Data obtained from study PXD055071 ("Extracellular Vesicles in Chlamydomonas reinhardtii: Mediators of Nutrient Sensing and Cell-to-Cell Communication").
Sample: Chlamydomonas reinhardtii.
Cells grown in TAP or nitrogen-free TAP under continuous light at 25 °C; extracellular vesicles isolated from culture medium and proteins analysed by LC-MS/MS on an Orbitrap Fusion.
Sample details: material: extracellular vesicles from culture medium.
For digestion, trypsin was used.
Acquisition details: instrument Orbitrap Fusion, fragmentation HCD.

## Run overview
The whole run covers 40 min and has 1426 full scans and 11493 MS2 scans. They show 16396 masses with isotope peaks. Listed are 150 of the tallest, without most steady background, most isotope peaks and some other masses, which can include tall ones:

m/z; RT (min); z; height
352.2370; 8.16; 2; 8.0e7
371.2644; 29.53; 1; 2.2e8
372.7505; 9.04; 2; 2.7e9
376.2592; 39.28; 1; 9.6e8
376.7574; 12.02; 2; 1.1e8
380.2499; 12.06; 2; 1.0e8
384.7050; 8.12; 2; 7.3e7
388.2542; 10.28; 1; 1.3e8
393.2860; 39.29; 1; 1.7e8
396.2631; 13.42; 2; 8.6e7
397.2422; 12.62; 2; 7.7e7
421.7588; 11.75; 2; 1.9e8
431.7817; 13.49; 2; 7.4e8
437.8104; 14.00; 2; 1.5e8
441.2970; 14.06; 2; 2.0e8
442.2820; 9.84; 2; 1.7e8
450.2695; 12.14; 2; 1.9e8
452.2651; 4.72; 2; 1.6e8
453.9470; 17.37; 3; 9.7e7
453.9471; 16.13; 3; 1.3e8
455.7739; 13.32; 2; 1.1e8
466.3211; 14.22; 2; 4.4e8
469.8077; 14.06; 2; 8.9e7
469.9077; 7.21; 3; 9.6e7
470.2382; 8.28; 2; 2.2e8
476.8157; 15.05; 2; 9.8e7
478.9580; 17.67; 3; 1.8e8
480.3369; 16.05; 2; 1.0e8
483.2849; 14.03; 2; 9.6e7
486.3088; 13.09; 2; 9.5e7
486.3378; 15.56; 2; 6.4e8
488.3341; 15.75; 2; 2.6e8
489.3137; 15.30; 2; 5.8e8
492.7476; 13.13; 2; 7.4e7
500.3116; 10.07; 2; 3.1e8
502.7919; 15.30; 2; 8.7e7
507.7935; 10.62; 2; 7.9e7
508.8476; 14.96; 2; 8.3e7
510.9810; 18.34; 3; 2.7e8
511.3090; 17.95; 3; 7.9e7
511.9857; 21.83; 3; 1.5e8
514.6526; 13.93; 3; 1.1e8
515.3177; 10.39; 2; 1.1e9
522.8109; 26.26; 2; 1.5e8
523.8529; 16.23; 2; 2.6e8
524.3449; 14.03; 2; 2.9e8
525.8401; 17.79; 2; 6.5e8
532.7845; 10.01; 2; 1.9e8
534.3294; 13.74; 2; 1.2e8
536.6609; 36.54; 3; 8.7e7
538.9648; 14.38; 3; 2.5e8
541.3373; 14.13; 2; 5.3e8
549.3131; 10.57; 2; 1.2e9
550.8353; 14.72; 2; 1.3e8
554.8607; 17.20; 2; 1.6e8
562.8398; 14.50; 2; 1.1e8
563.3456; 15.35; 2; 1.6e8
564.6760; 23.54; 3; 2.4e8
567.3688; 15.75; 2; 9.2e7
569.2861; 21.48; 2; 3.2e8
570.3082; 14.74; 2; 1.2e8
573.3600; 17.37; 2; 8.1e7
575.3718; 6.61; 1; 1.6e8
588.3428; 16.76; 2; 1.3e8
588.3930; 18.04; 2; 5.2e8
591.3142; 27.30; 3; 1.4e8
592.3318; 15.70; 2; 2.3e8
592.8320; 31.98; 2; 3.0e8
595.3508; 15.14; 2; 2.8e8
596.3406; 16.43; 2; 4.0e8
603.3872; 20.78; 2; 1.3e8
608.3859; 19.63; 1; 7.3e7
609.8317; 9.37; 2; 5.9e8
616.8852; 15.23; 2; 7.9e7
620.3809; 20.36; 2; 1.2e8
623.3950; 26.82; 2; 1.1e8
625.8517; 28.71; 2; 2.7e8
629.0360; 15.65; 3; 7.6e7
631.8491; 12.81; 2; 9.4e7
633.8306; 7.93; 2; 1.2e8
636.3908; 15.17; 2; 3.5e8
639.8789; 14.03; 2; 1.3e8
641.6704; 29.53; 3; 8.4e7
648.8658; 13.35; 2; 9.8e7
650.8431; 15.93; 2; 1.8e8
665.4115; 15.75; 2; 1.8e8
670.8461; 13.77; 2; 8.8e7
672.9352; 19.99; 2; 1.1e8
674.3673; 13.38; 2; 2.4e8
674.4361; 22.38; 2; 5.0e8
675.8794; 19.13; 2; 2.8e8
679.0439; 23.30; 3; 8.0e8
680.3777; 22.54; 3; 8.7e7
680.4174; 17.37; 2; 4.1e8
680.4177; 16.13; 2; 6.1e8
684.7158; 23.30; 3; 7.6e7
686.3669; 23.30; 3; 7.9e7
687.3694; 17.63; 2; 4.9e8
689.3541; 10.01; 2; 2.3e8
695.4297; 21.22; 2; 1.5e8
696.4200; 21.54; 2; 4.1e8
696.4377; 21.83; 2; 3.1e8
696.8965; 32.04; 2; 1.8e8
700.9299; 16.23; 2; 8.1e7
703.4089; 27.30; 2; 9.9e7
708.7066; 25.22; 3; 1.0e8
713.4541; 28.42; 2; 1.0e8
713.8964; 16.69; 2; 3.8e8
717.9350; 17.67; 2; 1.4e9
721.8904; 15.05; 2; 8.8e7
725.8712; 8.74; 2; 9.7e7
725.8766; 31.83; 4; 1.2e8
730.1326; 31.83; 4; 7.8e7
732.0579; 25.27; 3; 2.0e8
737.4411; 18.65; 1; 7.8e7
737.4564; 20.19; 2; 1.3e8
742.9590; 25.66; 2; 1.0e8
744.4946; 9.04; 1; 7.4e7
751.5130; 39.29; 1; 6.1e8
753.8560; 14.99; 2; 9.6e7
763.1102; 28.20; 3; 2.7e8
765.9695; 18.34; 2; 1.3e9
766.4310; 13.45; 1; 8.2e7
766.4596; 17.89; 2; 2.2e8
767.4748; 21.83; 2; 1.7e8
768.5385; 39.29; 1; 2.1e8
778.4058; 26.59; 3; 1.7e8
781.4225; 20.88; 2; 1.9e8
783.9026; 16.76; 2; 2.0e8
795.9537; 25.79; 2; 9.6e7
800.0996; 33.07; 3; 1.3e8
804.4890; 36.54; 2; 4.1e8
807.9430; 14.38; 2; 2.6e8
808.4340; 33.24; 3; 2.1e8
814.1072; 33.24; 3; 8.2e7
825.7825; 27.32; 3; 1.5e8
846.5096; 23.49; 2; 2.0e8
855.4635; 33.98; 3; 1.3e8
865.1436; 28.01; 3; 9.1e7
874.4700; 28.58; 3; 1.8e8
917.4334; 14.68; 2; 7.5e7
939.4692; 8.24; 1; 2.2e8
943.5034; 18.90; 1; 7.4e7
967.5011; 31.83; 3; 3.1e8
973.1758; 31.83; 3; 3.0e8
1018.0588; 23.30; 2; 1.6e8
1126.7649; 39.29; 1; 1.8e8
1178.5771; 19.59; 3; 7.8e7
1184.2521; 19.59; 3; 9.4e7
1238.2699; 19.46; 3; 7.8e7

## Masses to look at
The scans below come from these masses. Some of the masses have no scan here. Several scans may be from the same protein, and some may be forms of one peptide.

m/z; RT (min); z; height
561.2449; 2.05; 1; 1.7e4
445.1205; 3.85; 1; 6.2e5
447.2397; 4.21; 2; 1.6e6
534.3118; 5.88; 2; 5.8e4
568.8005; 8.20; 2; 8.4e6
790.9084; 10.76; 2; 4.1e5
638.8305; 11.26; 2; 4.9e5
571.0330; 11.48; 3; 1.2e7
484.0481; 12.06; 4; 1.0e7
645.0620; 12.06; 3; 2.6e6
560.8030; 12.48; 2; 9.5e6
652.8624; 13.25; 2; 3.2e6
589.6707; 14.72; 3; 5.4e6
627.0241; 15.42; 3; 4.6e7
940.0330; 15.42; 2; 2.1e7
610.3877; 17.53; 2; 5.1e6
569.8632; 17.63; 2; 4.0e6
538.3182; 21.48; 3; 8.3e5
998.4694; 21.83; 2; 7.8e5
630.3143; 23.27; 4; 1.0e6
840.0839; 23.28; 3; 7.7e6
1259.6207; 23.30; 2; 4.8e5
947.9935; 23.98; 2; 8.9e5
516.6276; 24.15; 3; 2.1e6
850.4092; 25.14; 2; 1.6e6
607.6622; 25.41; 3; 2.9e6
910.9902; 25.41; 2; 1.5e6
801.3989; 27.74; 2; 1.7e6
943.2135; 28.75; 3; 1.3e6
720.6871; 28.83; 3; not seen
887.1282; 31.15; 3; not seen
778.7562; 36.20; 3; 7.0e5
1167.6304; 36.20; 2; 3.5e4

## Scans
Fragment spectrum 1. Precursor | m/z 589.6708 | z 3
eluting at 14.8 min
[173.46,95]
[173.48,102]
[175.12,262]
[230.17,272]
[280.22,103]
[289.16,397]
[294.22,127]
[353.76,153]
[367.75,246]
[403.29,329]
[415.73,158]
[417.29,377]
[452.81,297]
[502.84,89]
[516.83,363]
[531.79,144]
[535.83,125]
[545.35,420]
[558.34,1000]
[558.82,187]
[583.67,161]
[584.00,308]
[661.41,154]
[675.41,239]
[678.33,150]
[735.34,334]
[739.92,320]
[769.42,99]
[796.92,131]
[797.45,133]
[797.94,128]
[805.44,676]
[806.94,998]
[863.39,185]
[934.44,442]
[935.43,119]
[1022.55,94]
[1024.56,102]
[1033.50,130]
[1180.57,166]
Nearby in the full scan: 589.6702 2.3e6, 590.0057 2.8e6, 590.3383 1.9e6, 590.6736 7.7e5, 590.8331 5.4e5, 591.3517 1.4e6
Matched peaks:
y1	175.12
y2	289.16
y5	678.33
y6	735.34
y7	863.39
y8	934.44
y10	1180.57
b1++	294.22
b2++	367.75
b3++	417.29
b4++	452.81
b5++	516.83
b6++	545.35
b8++	675.41
b9++	739.92
prec-H2O+++	583.67
prec-NH3+++	584.00
intact tag	230.17
Interpretation: (tmt)-K(tmt)FVAQGPYENR
Match confidence: 0.99

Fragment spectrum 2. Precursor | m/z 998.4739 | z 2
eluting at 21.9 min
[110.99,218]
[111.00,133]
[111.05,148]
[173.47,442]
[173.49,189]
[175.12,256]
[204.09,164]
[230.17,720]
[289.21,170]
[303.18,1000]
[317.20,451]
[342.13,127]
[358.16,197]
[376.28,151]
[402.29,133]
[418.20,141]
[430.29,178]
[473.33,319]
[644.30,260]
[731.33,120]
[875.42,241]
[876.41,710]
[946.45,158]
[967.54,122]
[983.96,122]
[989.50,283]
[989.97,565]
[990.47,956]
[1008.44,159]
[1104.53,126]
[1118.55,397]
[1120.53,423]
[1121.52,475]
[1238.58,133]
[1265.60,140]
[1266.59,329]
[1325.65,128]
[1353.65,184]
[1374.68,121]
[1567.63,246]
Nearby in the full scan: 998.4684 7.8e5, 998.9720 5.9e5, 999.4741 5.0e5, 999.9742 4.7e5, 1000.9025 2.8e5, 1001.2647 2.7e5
Matched peaks:
y1	175.12
y3	303.18
y4	418.20
y6	644.30
y7	731.33
y10	1120.53
b1	317.20
b2	430.29
b6	876.41
b7	989.50
b8	1118.55
b9	1265.60
a1	289.21
a2	402.29
prec-NH3++	989.97
internal-PED	342.13
internal-DIE	358.16
intact tag	230.17
prec-NH3++ iso1	990.47
y10 iso1	1121.52
Interpretation: (tmt)-SLGC(cam)NDIEFSPEDAGR
Match confidence: 0.90

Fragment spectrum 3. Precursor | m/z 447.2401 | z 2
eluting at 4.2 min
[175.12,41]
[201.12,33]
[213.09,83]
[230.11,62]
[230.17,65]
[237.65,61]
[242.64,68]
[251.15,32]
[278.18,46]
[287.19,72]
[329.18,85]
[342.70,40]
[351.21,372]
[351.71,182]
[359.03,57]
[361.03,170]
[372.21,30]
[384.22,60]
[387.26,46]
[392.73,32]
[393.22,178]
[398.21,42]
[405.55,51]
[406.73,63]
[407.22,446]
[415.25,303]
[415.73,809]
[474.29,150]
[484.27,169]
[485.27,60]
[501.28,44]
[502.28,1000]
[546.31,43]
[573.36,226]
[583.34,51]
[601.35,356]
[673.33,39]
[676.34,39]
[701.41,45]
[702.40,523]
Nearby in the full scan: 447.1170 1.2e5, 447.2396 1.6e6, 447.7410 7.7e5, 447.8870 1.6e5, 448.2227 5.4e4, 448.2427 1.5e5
Matched peaks: nothing assigned
Interpretation: no peptide assigned

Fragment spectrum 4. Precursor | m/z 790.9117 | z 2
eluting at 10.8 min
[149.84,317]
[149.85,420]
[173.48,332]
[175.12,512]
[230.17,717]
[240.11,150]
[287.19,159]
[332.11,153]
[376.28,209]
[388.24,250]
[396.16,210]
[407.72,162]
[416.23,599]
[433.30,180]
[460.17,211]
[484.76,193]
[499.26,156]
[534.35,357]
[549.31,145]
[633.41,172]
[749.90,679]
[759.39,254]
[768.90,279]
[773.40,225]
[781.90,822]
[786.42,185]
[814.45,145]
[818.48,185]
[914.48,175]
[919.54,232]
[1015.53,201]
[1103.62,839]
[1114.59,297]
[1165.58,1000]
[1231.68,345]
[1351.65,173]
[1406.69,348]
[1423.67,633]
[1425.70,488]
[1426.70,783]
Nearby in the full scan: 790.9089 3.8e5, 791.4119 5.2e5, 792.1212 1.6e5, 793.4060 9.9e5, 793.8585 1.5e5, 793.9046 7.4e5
Matched peaks:
y1	175.12
y10	1165.58
b1	287.19
b2	416.23
b6	786.42
b7	914.48
b8	1015.53
b9	1114.59
b11	1406.69
a2	388.24
prec-H2O++	781.90
intact tag	230.17
Interpretation: (tmt)-GEPTATQTVYER
Match confidence: 0.99

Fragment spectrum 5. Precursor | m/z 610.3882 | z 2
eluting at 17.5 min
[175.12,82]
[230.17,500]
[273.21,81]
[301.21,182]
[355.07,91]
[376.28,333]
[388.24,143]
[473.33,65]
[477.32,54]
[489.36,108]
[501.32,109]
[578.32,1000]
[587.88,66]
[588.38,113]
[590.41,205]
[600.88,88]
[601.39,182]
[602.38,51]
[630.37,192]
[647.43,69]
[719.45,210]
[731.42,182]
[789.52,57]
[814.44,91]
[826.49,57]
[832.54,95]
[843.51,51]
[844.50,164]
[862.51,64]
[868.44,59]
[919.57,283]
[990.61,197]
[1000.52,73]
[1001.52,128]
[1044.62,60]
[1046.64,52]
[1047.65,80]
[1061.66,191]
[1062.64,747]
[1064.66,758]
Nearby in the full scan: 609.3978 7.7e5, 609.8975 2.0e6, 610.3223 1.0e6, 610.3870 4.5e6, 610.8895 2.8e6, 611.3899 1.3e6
Matched peaks:
y1	376.28
y2	489.36
y3	590.41
y4	719.45
y5	832.54
y6	919.57
b1	301.21
b2	388.24
b3	501.32
b4	630.37
b5	731.42
b6	844.50
b6-H2O	826.49
a1	273.21
a3	473.33
a4	602.38
prec-H2O++	601.39
intact tag	230.17
Interpretation: (tmt)-ASIETIK(tmt)
Match confidence: 0.99

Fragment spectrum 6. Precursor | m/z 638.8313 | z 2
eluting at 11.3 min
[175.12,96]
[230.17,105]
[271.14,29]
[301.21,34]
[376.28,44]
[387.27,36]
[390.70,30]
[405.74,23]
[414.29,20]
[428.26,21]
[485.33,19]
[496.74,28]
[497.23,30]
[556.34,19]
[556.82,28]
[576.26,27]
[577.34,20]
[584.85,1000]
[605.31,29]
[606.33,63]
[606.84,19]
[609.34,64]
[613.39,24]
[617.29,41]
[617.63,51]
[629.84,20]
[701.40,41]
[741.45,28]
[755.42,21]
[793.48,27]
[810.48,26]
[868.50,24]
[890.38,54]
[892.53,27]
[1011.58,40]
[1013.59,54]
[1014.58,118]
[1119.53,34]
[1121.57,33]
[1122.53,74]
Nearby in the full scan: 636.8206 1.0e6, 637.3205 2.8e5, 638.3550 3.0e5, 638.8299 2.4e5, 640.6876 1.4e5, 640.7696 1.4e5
Matched peaks:
y1	175.12
y3	387.27
y7	701.40
b3	576.26
b7	890.38
intact tag	230.17
Interpretation: (tmt)-C(cam)ADAGADIVR
Match confidence: 0.90

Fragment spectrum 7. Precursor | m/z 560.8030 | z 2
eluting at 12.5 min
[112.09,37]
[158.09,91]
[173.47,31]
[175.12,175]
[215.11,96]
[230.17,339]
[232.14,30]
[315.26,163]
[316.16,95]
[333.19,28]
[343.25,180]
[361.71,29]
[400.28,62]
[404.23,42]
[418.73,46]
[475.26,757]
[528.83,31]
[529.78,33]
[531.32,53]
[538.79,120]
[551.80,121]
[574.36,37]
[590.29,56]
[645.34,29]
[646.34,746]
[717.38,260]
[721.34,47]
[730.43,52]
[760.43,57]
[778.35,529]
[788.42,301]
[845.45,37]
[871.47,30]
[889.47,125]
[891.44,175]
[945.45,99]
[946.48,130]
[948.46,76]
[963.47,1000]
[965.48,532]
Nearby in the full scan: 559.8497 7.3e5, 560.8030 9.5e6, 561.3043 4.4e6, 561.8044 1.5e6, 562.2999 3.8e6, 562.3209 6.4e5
Matched peaks:
y1	175.12
y2	232.14
y3	333.19
y4	404.23
y5	475.26
y6	590.29
y7	721.34
y8	778.35
b1	343.25
b2	400.28
b3	531.32
b4	646.34
b5	717.38
b6	788.42
b7	889.47
y1-NH3	158.09
y2-NH3	215.11
y3-NH3	316.16
a1	315.26
prec-H2O++	551.80
imm. R-NH3	112.09
intact tag	230.17
Interpretation: (tmt)-IGMDAATGR
Match confidence: 0.99

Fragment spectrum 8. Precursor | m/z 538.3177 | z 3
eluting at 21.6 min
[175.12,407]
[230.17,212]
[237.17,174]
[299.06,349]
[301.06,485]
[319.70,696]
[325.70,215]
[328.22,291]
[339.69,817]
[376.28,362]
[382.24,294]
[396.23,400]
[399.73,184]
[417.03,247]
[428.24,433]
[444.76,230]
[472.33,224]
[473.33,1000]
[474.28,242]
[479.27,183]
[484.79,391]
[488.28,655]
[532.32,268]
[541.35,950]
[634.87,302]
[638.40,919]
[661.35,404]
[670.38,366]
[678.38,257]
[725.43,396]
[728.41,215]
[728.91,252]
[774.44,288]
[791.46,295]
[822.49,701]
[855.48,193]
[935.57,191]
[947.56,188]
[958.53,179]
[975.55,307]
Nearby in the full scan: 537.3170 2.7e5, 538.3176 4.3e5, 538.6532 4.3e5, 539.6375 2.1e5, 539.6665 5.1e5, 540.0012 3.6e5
Matched peaks:
y1	175.12
y5	541.35
y6	638.40
y6++	319.70
y7	725.43
y8	822.49
y9	935.57
b3	678.38
b3++	339.69
b4	791.46
b4++	396.23
b5++	444.76
b6	975.55
b6++	488.28
b9++	634.87
b10++	670.38
b3-NH3	661.35
b4-NH3	774.44
b6-NH3	958.53
b6-H2O++	479.27
a6	947.56
prec-H2O+++	532.32
intact tag	230.17
Interpretation: (tmt)-RYELPSPPVAVR
Match confidence: 0.99

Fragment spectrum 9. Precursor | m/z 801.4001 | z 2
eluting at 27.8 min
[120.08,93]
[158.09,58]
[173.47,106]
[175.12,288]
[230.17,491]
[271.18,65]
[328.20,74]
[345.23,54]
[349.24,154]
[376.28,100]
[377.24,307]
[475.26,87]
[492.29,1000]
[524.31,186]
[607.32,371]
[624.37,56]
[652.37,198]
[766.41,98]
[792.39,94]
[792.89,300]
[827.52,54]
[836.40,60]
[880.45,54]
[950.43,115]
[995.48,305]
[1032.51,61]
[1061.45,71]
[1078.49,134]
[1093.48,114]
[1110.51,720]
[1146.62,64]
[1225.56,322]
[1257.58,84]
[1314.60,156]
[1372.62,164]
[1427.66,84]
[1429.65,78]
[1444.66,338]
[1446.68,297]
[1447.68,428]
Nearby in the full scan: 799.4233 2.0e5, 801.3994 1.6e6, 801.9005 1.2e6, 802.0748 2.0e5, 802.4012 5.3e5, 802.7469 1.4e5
Matched peaks:
y1	175.12
y3	345.23
y4	492.29
y5	607.32
y7	836.40
y8	950.43
y9	1078.49
y10	1225.56
b1	377.24
b2	524.31
b3	652.37
b4	766.41
b5	880.45
b6	995.48
b7	1110.51
b8	1257.58
b9	1314.60
b10	1427.66
y1-NH3	158.09
y2-NH3	271.18
y3-NH3	328.20
y4-NH3	475.26
b7-NH3	1093.48
a1	349.24
a3	624.37
prec-H2O++	792.39
prec-NH3++	792.89
imm. F	120.08
intact tag	230.17
Interpretation: (tmt)-FFQNNDDFGLR
Match confidence: 0.99

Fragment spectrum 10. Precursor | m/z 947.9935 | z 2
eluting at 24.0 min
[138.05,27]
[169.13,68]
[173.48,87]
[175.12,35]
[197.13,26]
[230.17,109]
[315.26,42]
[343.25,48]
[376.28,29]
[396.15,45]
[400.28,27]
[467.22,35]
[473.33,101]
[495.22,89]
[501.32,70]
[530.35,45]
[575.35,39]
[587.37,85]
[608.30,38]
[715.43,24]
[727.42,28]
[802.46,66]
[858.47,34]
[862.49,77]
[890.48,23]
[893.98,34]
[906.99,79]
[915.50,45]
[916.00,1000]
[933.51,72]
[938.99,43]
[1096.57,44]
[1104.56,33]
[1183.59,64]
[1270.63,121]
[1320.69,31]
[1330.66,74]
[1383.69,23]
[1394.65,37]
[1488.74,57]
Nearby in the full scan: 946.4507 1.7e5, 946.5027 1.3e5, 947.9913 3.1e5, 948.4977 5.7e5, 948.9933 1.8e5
Matched peaks:
y1	175.12
y5	575.35
y8	858.47
y12	1394.65
b1	343.25
b2	400.28
b3	501.32
b5	727.42
b6	890.48
y10-CH4SO	1104.56
y12-CH4SO	1330.66
y14-CH4SO	1488.74
a1	315.26
a3	473.33
a6	862.49
prec-CH4SO++	916.00
prec-H2O++	938.99
intact tag	230.17
Interpretation: (tmt)-IGTPEYM(ox)GPELISSR
Match confidence: 0.99

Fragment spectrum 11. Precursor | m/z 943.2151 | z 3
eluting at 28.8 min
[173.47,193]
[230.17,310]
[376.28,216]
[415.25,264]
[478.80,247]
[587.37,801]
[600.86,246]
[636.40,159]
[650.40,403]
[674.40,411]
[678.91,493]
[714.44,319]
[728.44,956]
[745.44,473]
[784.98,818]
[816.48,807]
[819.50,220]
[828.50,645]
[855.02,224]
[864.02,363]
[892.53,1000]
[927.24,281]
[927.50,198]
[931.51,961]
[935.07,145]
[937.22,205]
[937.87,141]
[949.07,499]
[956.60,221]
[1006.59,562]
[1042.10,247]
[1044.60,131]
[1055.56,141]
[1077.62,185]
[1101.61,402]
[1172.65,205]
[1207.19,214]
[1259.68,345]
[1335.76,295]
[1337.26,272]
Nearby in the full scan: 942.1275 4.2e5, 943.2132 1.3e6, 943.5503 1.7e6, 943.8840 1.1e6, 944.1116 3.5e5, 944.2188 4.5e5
Matched peaks: nothing assigned
Interpretation: unknown

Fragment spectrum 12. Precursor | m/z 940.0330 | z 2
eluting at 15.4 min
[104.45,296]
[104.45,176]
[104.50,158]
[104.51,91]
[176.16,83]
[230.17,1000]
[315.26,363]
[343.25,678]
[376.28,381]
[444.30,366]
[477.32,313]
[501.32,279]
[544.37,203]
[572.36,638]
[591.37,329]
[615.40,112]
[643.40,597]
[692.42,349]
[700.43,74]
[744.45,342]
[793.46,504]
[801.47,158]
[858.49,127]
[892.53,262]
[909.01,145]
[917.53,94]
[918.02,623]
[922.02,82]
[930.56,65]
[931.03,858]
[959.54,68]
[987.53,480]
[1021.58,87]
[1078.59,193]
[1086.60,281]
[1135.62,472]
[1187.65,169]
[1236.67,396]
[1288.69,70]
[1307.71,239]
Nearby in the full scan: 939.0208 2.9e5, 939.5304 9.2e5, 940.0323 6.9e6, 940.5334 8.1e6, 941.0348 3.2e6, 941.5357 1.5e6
Matched peaks:
y1	376.28
y2	477.32
y3	591.37
y4	692.42
y5	793.46
y6	892.53
y7	1021.58
y8	1078.59
y9	1135.62
y10	1236.67
y11	1307.71
b1	343.25
b2	444.30
b3	501.32
b4	572.36
b5	643.40
b6	744.45
b7	801.47
b8	858.49
b9	987.53
b10	1086.60
b11	1187.65
b12	1288.69
a1	315.26
a4	544.37
a5	615.40
a9	959.54
prec-H2O++	931.03
intact tag	230.17
Interpretation: (tmt)-LTGAATGGEVTTNTK(tmt)
Match confidence: 0.99

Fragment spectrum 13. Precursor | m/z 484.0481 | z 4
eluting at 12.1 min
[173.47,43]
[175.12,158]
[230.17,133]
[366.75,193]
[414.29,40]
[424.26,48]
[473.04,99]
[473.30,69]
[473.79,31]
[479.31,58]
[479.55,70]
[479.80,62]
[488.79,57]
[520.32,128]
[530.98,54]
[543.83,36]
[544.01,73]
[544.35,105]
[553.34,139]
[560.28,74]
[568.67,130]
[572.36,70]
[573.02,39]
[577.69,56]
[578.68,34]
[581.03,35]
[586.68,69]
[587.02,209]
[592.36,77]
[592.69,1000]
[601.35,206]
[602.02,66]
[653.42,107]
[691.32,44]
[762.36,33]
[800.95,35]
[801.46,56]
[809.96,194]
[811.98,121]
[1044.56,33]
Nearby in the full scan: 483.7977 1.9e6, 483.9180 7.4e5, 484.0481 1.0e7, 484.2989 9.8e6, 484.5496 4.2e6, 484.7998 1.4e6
Matched peaks:
y1	175.12
y4++	366.75
y5++	424.26
y6++	488.79
y9+++	530.98
b4++	479.31
b5++	543.83
b6++	601.35
b7+++	520.32
b8+++	553.34
b9+++	587.02
prec-H2O++++	479.55
prec-NH3++++	479.80
internal-DK(tmt)V	572.36
intact tag	230.17
Interpretation: (tmt)-LQK(tmt)EEDK(tmt)VTR
Match confidence: 0.99

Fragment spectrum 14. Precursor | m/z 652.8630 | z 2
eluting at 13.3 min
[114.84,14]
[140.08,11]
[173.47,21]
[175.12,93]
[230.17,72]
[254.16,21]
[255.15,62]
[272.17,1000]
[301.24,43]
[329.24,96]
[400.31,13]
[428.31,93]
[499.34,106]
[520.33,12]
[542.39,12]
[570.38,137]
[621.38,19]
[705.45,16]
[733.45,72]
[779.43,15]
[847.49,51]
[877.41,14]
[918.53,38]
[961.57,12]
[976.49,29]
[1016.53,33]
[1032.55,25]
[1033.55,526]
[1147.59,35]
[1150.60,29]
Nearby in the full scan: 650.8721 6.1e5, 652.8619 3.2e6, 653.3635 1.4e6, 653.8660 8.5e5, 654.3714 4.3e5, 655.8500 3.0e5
Matched peaks:
y1	175.12
y2	272.17
y8	877.41
y9	976.49
b1	329.24
b2	428.31
b3	499.34
b4	570.38
b5	733.45
b6	847.49
b7	918.53
b8	1033.55
y2-H2O	254.16
y2-NH3	255.15
b8-NH3	1016.53
a1	301.24
a2	400.31
a4	542.39
a5	705.45
intact tag	230.17
Interpretation: (tmt)-VVAAYNADPR
Match confidence: 0.99

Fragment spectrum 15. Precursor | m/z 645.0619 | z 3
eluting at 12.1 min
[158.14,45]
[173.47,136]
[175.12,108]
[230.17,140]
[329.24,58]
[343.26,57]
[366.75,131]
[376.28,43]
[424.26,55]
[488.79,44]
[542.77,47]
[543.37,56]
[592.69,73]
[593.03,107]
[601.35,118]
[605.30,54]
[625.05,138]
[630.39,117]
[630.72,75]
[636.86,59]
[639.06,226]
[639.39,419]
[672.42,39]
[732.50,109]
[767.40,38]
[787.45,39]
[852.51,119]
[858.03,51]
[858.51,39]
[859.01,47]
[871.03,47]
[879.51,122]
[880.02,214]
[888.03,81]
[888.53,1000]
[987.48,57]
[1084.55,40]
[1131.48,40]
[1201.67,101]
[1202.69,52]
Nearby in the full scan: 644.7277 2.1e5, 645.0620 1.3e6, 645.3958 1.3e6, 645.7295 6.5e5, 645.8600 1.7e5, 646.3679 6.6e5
Same neutral mass as scan 13, in a different charge state and at about the same time. Shared peaks include that scan's b6++, y1, y4++, y5++ and y6++.
Matched peaks:
y1	175.12
y4	732.50
y4++	366.75
y5++	424.26
y6++	488.79
b1	343.26
b6	1201.67
b6++	601.35
b9++	880.02
y9-NH3++	787.45
b9-H2O++	871.03
prec-H2O+++	639.06
prec-NH3+++	639.39
intact tag	230.17
Interpretation: (tmt)-LQK(tmt)EEDK(tmt)VTR
Match confidence: 0.98

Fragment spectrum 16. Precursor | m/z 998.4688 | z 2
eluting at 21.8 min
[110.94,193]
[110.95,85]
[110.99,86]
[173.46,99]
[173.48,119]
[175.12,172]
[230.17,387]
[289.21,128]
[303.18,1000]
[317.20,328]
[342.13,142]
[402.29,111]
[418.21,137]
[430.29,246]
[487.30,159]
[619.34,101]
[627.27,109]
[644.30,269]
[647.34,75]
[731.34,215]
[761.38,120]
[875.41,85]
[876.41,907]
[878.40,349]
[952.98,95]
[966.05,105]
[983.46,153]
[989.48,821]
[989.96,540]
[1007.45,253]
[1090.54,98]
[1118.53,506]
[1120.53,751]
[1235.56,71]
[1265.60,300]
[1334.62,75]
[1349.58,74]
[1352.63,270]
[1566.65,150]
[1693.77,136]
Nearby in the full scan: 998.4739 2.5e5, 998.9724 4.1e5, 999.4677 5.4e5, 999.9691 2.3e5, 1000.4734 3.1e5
Same precursor as scan 2 and at about the same time. Shared peaks include scan 2's b8, b9, y1, y3, y4, y6, y7 and y10.
Matched peaks:
y1	175.12
y3	303.18
y4	418.21
y6	644.30
y7	731.34
y8	878.40
y9	1007.45
y10	1120.53
y11	1235.56
y12	1349.58
y14	1566.65
b1	317.20
b2	430.29
b3	487.30
b4	647.34
b5	761.38
b6	876.41
b8	1118.53
b9	1265.60
b10	1352.63
b13	1693.77
y6-NH3	627.27
b10-H2O	1334.62
a1	289.21
a2	402.29
a4	619.34
a8	1090.54
prec-NH3++	989.96
internal-PED	342.13
intact tag	230.17
Interpretation: (tmt)-SLGC(cam)NDIEFSPEDAGR
Match confidence: 0.99

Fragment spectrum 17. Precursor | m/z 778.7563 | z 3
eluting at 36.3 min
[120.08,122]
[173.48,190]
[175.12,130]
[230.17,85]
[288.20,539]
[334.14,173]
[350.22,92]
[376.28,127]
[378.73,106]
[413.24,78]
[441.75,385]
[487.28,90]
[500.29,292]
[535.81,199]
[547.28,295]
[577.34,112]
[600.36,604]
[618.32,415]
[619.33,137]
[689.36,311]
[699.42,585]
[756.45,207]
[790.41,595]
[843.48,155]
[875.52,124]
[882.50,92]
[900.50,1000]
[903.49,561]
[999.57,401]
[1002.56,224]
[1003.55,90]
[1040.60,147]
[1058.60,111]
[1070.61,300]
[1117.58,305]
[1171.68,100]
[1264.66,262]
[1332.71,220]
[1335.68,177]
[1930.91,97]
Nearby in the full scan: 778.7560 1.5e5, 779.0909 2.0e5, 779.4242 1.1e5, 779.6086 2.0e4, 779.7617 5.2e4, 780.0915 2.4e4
Matched peaks:
y1	175.12
y2	288.20
y5	547.28
y6	618.32
y7	689.36
y8	790.41
y9	903.49
y10	1002.56
y11	1117.58
y12	1264.66
y13	1335.68
b3	487.28
b4	600.36
b5	699.42
b6	756.45
b7	843.48
b8	900.50
b9	999.57
b10	1070.61
b12	1332.71
b8-H2O	882.50
internal-AFD	334.14
imm. F	120.08
intact tag	230.17
Interpretation: (tmt)-EAGIVGSGVAFDVLTAAGSDLR
Match confidence: 0.99

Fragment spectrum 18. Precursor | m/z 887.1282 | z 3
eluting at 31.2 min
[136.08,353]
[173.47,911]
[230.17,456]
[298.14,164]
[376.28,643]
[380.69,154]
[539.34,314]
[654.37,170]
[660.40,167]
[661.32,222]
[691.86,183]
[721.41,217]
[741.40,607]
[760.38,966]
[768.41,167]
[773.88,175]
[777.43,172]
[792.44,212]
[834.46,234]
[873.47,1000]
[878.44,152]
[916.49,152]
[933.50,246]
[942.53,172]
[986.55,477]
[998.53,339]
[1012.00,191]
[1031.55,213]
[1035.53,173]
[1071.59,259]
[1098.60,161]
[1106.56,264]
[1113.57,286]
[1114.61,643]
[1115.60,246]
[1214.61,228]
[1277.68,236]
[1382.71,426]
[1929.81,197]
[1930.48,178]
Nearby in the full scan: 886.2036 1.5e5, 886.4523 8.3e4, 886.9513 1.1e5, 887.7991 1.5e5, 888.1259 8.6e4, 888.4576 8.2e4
Matched peaks:
y1	376.28
y2	539.34
y3	654.37
y4	741.40
y7	998.53
y8	1113.57
y9	1214.61
y11	1382.71
y11++	691.86
b4	661.32
b5	760.38
b6	873.47
b7	986.55
b8	1114.61
b9	1277.68
imm. Y	136.08
intact tag	230.17
Interpretation: (tmt)-DVC(cam)GVLLQYPATDGSISDYK(tmt)
Match confidence: 0.99

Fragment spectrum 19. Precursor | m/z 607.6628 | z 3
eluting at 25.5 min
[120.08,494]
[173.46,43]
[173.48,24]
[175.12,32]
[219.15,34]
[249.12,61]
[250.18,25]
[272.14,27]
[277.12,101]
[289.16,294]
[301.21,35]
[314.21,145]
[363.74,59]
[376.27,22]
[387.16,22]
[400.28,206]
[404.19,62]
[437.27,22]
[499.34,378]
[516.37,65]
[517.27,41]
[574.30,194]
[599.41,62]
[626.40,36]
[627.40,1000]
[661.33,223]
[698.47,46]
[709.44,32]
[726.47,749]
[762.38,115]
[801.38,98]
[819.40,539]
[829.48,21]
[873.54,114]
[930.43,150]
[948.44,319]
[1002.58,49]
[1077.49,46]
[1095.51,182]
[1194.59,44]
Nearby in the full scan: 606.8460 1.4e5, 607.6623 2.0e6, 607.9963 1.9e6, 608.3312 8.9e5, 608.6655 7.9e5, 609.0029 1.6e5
Matched peaks:
y1	175.12
y2	289.16
y3	404.19
y4	517.27
y5	574.30
y6	661.33
y7	762.38
y8	819.40
y9	948.44
y10	1095.51
y11	1194.59
b1	301.21
b2	400.28
b3	499.34
b4	627.40
b5	726.47
b6	873.54
b7	1002.58
y2-NH3	272.14
y3-NH3	387.16
y8-H2O	801.38
y9-H2O	930.43
y10-H2O	1077.49
b5-NH3	709.44
a4	599.41
internal-FE-CO	249.12
internal-FE	277.12
imm. F	120.08
Interpretation: (tmt)-AVVQVFEGTSGIDNR
Match confidence: 0.99

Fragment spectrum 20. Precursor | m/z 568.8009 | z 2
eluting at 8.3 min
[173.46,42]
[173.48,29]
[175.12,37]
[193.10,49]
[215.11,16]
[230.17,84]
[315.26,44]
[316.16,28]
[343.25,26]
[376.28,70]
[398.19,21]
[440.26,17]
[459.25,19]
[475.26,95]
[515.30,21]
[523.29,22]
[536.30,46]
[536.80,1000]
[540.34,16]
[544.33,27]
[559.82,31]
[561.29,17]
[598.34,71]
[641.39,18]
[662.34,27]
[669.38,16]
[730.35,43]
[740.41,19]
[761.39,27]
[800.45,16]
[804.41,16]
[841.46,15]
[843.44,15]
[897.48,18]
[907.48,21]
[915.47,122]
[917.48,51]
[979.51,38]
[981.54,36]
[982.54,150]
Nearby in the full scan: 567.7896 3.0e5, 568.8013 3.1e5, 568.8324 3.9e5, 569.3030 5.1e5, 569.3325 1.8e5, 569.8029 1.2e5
Against scan 7, the neutral mass is about 16.00 Da heavier. Shared peaks include that scan's b1, y1 and y5. Shifted by that mass: that scan's b4 to 662.34, b6 to 804.41.
Matched peaks:
y1	175.12
y5	475.26
b1	343.25
b4	662.34
b6	804.41
y2-NH3	215.11
y3-NH3	316.16
y8-CH4SO	730.35
b4-CH4SO	598.34
b5-CH4SO	669.38
b6-CH4SO	740.41
b7-CH4SO	841.46
a1	315.26
prec-CH4SO++	536.80
intact tag	230.17
Interpretation: (tmt)-IGM(ox)DAATGR
Match confidence: 0.90

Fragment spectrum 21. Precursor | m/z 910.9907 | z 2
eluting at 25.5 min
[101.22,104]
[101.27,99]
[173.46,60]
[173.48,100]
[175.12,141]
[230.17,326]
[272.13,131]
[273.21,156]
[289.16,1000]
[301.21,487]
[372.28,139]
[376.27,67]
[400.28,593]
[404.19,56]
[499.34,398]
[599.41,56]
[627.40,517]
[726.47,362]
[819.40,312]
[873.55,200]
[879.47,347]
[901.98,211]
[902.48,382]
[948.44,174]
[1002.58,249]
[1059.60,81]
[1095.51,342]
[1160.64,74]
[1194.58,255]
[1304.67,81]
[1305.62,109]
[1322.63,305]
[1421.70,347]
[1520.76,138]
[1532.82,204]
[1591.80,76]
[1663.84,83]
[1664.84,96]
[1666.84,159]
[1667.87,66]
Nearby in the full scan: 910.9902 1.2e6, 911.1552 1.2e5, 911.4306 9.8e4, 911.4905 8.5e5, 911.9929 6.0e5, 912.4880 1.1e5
Same neutral mass as scan 19, at another charge and at about the same time. Recurring here: scan 19's b7, y1, y2, y3, y8, y9, y10 and y11.
Matched peaks:
y1	175.12
y2	289.16
y3	404.19
y8	819.40
y9	948.44
y10	1095.51
y11	1194.58
y12	1322.63
y13	1421.70
y14	1520.76
b1	301.21
b2	400.28
b3	499.34
b4	627.40
b5	726.47
b6	873.55
b7	1002.58
b8	1059.60
b9	1160.64
b13	1532.82
y2-NH3	272.13
a1	273.21
a2	372.28
a4	599.41
prec-H2O++	901.98
prec-NH3++	902.48
intact tag	230.17
Interpretation: (tmt)-AVVQVFEGTSGIDNR
Match confidence: 0.99

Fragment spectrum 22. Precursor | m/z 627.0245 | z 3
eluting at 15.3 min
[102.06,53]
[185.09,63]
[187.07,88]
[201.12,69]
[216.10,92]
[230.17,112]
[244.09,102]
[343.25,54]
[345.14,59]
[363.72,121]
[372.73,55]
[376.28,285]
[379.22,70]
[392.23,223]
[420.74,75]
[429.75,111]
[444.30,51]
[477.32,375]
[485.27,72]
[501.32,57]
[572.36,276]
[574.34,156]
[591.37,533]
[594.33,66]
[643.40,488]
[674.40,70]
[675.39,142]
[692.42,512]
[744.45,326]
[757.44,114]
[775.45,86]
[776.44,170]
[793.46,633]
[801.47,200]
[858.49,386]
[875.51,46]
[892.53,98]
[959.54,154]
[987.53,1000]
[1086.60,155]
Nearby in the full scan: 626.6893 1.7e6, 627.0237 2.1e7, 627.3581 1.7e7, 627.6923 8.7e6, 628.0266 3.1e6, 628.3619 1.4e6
The same neutral mass as scan 12, at another charge and at about the same time. Shared peaks include scan 12's b9, b10, y1, y2, y3, y4, y5 and y6.
Matched peaks:
y1	376.28
y2	477.32
y3	591.37
y4	692.42
y5	793.46
y6	892.53
b1	343.25
b2	444.30
b3	501.32
b4	572.36
b5	643.40
b6	744.45
b7	801.47
b8	858.49
b9	987.53
b10	1086.60
y3-NH3	574.34
y4-H2O	674.40
y4-NH3	675.39
y5-H2O	775.45
y5-NH3	776.44
y6-NH3	875.51
a9	959.54
internal-GE	187.07
internal-VT	201.12
internal-TN	216.10
internal-GGE	244.09
internal-TGGE	345.14
imm. E	102.06
intact tag	230.17
Interpretation: (tmt)-LTGAATGGEVTTNTK(tmt)
Match confidence: 0.99

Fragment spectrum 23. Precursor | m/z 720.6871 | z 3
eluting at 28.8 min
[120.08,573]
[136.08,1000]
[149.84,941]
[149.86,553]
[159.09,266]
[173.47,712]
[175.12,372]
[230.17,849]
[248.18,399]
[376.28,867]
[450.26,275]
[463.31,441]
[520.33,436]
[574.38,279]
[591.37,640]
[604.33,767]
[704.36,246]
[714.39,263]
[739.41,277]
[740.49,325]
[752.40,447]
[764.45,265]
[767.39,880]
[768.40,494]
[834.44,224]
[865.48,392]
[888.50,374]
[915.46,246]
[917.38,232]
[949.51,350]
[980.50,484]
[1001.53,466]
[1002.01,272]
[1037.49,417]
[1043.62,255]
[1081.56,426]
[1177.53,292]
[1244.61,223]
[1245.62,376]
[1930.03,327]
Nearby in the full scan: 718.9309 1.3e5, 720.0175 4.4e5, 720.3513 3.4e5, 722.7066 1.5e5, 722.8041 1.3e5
Matched peaks:
y1	175.12
y6	752.40
y7	865.48
y8	980.50
y9	1081.56
y10	1244.61
b2	450.26
b4	604.33
b5	767.39
imm. Y	136.08
intact tag	230.17
y10 iso1	1245.62
Interpretation: (tmt)-GYPGYM(ox)YTDLATIYER as its M+2 isotope
Match confidence: 0.99

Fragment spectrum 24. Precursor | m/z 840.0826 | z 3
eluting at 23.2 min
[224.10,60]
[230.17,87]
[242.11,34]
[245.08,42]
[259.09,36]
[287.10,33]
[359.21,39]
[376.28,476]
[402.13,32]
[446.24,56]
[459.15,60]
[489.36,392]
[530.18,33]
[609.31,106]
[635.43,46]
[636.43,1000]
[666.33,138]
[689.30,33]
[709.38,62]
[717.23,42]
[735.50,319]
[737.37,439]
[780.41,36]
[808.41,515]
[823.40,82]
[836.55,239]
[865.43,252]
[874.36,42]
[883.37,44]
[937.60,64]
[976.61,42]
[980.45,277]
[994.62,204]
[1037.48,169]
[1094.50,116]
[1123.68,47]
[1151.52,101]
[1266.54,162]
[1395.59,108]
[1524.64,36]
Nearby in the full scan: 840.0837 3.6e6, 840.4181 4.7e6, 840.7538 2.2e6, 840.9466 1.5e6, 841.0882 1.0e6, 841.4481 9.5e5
Matched peaks:
y1	376.28
y2	489.36
y3	636.43
y4	735.50
y5	836.55
y6	937.60
y7	994.62
b1	359.21
b2	446.24
b3	609.31
b4	666.33
b5	737.37
b6	808.41
b7	865.43
b8	980.45
b9	1037.48
b10	1094.50
b11	1151.52
b12	1266.54
b13	1395.59
b14	1524.64
y7-H2O	976.61
a5	709.38
a6	780.41
internal-DE	245.08
internal-EE	259.09
internal-GN(deam)GG	287.10
intact tag	230.17
Interpretation: (tmt)-ESYGAAGN(deam)GGGDEEGTTVFIK(tmt)
Match confidence: 0.99

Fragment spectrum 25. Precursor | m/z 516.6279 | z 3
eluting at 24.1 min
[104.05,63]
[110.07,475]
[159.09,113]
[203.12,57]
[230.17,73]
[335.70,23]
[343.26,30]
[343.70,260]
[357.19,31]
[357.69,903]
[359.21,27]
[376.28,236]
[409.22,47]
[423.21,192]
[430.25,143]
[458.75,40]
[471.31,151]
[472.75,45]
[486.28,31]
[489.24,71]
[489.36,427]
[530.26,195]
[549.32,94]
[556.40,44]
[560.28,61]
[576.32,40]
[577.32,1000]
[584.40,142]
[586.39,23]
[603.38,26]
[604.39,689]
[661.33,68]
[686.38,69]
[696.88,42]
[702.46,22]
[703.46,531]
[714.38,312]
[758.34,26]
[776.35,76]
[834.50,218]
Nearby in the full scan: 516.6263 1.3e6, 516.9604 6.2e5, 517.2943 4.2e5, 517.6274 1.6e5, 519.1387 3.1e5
Matched peaks:
y1	376.28
y2	489.36
y3	604.39
y4	703.46
y5	834.50
y6++	486.28
b1	359.21
b2	430.25
b3	577.32
b4	714.38
b4++	357.69
b5++	423.21
b6++	472.75
b7++	530.26
a3	549.32
a4	686.38
imm. M	104.05
imm. H	110.07
intact tag	230.17
Interpretation: (tmt)-EAFHMVDLK(tmt)
Match confidence: 0.99

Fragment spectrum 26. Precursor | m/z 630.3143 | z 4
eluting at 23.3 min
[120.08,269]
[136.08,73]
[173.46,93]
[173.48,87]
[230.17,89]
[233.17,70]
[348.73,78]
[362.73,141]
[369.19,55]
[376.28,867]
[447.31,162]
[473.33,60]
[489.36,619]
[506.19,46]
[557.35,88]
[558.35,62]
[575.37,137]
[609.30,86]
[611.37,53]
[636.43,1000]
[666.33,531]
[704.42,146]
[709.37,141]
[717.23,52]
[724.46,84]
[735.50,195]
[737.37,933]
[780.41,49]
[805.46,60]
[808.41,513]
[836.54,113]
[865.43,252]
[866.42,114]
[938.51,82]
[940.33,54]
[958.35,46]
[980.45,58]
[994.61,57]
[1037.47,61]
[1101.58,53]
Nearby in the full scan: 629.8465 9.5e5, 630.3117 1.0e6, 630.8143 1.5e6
Same neutral mass as scan 24, at another charge and at about the same time. Shared peaks include scan 24's b8, b9, y1, y2, y3, y4, y5 and y7.
Matched peaks:
y1	376.28
y2	489.36
y3	636.43
y4	735.50
y5	836.54
y7	994.61
b4	666.33
b5	737.37
b6	808.41
b7	865.43
b8	980.45
b9	1037.47
a5	709.37
a6	780.41
imm. F	120.08
imm. Y	136.08
intact tag	230.17
Interpretation: (tmt)-ESYGAAGN(deam)GGGDEEGTTVFIK(tmt)
Match confidence: 0.98

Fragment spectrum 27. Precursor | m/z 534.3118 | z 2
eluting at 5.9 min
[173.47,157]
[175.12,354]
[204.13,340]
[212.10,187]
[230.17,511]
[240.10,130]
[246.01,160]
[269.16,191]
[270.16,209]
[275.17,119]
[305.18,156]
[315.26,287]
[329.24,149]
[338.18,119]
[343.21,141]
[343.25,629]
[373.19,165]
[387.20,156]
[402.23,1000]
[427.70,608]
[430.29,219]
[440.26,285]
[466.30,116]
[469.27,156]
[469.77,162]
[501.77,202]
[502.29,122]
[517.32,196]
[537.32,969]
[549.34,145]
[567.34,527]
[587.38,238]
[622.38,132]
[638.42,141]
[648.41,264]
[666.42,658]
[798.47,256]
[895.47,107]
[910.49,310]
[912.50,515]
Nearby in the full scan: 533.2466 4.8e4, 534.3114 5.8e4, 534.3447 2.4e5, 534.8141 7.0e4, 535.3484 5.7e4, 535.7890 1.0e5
Matched peaks:
y3	587.38
y5	798.47
b2	270.16
y6-NH3++	469.27
intact tag	230.17
y6-NH3++ iso1	469.77
Interpretation: (ac)-ARPNPNK(tmt)
Match confidence: 0.85
Other contenders: none of these [0.15]

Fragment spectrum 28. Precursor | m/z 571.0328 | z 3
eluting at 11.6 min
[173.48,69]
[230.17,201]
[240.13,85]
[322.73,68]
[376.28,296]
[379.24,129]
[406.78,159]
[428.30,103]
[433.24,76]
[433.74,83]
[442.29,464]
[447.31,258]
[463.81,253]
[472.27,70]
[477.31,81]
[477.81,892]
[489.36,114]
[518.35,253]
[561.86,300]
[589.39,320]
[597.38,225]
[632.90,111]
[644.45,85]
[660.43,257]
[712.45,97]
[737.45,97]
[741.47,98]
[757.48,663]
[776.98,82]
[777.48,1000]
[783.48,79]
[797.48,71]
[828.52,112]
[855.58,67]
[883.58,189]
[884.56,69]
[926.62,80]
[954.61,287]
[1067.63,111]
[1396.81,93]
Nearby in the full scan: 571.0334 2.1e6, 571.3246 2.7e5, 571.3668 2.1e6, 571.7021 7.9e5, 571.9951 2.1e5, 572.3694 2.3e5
Matched peaks:
y1	376.28
y2	447.31
y3	518.35
y4	589.39
y5	660.43
y6	757.48
y6++	379.24
y7	828.52
b2	644.45
b2++	322.73
b4++	406.78
b5	883.58
b5++	442.29
b6	954.61
b6++	477.81
b8++	561.86
b9++	597.38
b10++	632.90
a5	855.58
a6	926.62
internal-PAA	240.13
intact tag	230.17
Interpretation: (tmt)-GK(tmt)PAAAPAAAAK(tmt)
Match confidence: 0.99

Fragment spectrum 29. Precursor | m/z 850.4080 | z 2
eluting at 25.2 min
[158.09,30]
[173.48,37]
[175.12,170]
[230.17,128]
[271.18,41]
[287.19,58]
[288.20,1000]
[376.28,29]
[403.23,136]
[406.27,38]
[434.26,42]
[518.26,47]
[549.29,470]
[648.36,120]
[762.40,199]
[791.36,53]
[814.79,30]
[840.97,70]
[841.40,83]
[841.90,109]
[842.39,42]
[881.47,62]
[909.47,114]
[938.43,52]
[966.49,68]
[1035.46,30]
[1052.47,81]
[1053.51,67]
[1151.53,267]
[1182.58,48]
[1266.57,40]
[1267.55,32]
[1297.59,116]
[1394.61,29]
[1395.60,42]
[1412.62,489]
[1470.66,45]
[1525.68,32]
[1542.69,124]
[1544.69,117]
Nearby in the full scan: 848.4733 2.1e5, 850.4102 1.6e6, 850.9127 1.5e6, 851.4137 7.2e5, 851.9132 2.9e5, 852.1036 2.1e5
Matched peaks:
y1	175.12
y2	288.20
y3	403.23
y4	518.26
y7	791.36
y8	938.43
y9	1052.47
y10	1151.53
y11	1266.57
b1	287.19
b2	434.26
b3	549.29
b4	648.36
b5	762.40
b6	909.47
b7	966.49
b10	1297.59
b11	1412.62
y1-NH3	158.09
y2-NH3	271.18
b11-H2O	1394.61
b11-NH3	1395.60
a2	406.27
a6	881.47
prec-H2O++	841.40
prec-NH3++	841.90
intact tag	230.17
Interpretation: (tmt)-GFDVNFGSEDDIR
Match confidence: 0.99

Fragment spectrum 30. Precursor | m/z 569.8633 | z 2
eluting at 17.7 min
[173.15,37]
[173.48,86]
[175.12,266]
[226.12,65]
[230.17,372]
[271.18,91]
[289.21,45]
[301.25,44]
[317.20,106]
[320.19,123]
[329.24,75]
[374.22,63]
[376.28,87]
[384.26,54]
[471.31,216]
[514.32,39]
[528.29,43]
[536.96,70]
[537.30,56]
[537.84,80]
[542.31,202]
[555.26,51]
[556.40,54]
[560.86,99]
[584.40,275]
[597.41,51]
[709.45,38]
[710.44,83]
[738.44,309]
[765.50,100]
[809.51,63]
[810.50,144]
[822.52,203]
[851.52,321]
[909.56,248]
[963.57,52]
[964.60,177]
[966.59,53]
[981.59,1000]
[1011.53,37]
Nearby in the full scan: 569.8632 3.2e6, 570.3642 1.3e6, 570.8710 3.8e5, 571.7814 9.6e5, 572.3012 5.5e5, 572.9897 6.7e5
Matched peaks:
y1	175.12
y5	597.41
y7	765.50
y8	822.52
b1	317.20
b2	374.22
b4	542.31
b6	738.44
b7	851.52
b8	964.60
y2-NH3	271.18
y3-NH3	384.26
a1	289.21
a6	710.44
prec-H2O++	560.86
internal-GPA	226.12
intact tag	230.17
Interpretation: (tmt)-SGPAPVLIR
Match confidence: 0.99

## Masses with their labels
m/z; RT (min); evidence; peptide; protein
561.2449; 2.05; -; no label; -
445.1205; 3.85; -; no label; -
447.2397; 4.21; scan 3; no label; -
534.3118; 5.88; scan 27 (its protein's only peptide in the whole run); (ac)-ARPNPNK(tmt); psbL (rests on one peptide)
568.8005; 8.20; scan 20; (tmt)-IGM(ox)DAATGR; RRM domain-containing protein (A0A2K3DNK6)
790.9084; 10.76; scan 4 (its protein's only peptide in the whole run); (tmt)-GEPTATQTVYER; Suppressor of forked domain-containing protein (A0A2K3CUA0) (rests on one peptide)
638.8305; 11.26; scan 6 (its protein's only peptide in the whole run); (tmt)-C(cam)ADAGADIVR; HDS (rests on one peptide)
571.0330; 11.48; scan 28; (tmt)-GK(tmt)PAAAPAAAAK(tmt); RRM domain-containing protein (A0A2K3DNK6)
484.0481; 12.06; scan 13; (tmt)-LQK(tmt)EEDK(tmt)VTR; BAR domain-containing protein (A8IZS7)
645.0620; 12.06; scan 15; (tmt)-LQK(tmt)EEDK(tmt)VTR; BAR domain-containing protein (A8IZS7)
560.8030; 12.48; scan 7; (tmt)-IGMDAATGR; RRM domain-containing protein (A0A2K3DNK6)
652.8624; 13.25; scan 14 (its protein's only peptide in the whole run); (tmt)-VVAAYNADPR; Uncharacterized protein (A8JH65) (rests on one peptide)
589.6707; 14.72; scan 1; (tmt)-K(tmt)FVAQGPYENR; Vacuolar proton pump subunit B (A8IA45)
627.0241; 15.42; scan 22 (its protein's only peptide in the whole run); (tmt)-LTGAATGGEVTTNTK(tmt); Uncharacterized protein (A8J7S1) (rests on one peptide)
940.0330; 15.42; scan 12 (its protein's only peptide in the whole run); (tmt)-LTGAATGGEVTTNTK(tmt); Uncharacterized protein (A8J7S1) (rests on one peptide)
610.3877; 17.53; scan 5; (tmt)-ASIETIK(tmt); Uncharacterized protein (A8J8I4)
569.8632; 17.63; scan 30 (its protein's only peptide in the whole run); (tmt)-SGPAPVLIR; Hydroxyproline O-arabinosyltransferase-like domain-containing protein (A8IVX4) (rests on one peptide)
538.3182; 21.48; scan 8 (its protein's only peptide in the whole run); (tmt)-RYELPSPPVAVR; CREG-like beta-barrel domain-containing protein (A8J605) (rests on one peptide)
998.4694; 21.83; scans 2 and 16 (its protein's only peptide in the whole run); (tmt)-SLGC(cam)NDIEFSPEDAGR; 2-isopropylmalate synthase (A0A2K3DMI3) (rests on one peptide)
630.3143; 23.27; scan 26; (tmt)-ESYGAAGN(deam)GGGDEEGTTVFIK(tmt); RRM domain-containing protein (A0A2K3DNK6)
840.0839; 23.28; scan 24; (tmt)-ESYGAAGN(deam)GGGDEEGTTVFIK(tmt); RRM domain-containing protein (A0A2K3DNK6)
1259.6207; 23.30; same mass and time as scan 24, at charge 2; (tmt)-ESYGAAGN(deam)GGGDEEGTTVFIK(tmt); RRM domain-containing protein (A0A2K3DNK6)
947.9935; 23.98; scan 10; (tmt)-IGTPEYM(ox)GPELISSR; Uncharacterized protein (A8J8I4)
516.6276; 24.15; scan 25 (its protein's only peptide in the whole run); (tmt)-EAFHMVDLK(tmt); Uncharacterized protein (A8J4D6) (rests on one peptide)
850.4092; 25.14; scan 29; (tmt)-GFDVNFGSEDDIR; RRM domain-containing protein (A0A2K3DNK6)
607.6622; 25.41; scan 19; (tmt)-AVVQVFEGTSGIDNR; Vacuolar proton pump subunit B (A8IA45)
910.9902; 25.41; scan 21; (tmt)-AVVQVFEGTSGIDNR; Vacuolar proton pump subunit B (A8IA45)
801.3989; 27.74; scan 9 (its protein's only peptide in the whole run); (tmt)-FFQNNDDFGLR; Uncharacterized protein (A0A2K3D623) (rests on one peptide)
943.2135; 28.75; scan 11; no label; -
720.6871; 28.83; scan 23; (tmt)-GYPGYM(ox)YTDLATIYER as its M+2 isotope; Vacuolar proton pump subunit B (A8IA45)
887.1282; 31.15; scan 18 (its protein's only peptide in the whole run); (tmt)-DVC(cam)GVLLQYPATDGSISDYK(tmt); Glycine cleavage system P protein (A8IVM9) (rests on one peptide)
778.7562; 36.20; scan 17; (tmt)-EAGIVGSGVAFDVLTAAGSDLR; BAR domain-containing protein (A8IZS7)
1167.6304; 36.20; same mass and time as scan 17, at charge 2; (tmt)-EAGIVGSGVAFDVLTAAGSDLR; BAR domain-containing protein (A8IZS7)

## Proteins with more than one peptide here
- Scans 1, 19, 21 and 23: 3 peptides of Vacuolar proton pump subunit B (CHLRE_02g076350v5, A8IA45). These scans cover residues 78-92, 316-331 and 455-465 of its 504 residues.
- Scans 5 and 10: 2 peptides of Uncharacterized protein (CHLRE_16g657350v5, A8J8I4). These scans cover residues 217-231 and 316-322 of its 416 residues.
- Scans 7, 20, 24, 26, 28 and 29: 4 peptides of RRM domain-containing protein (CHLRE_06g275100v5, A0A2K3DNK6). These scans cover residues 120-131, 278-286 and 329-362 of its 519 residues.
- Scans 13, 15 and 17: 2 peptides of BAR domain-containing protein (CHLRE_09g392500v5, A8IZS7). These scans cover residues 92-113 and 197-206 of its 340 residues.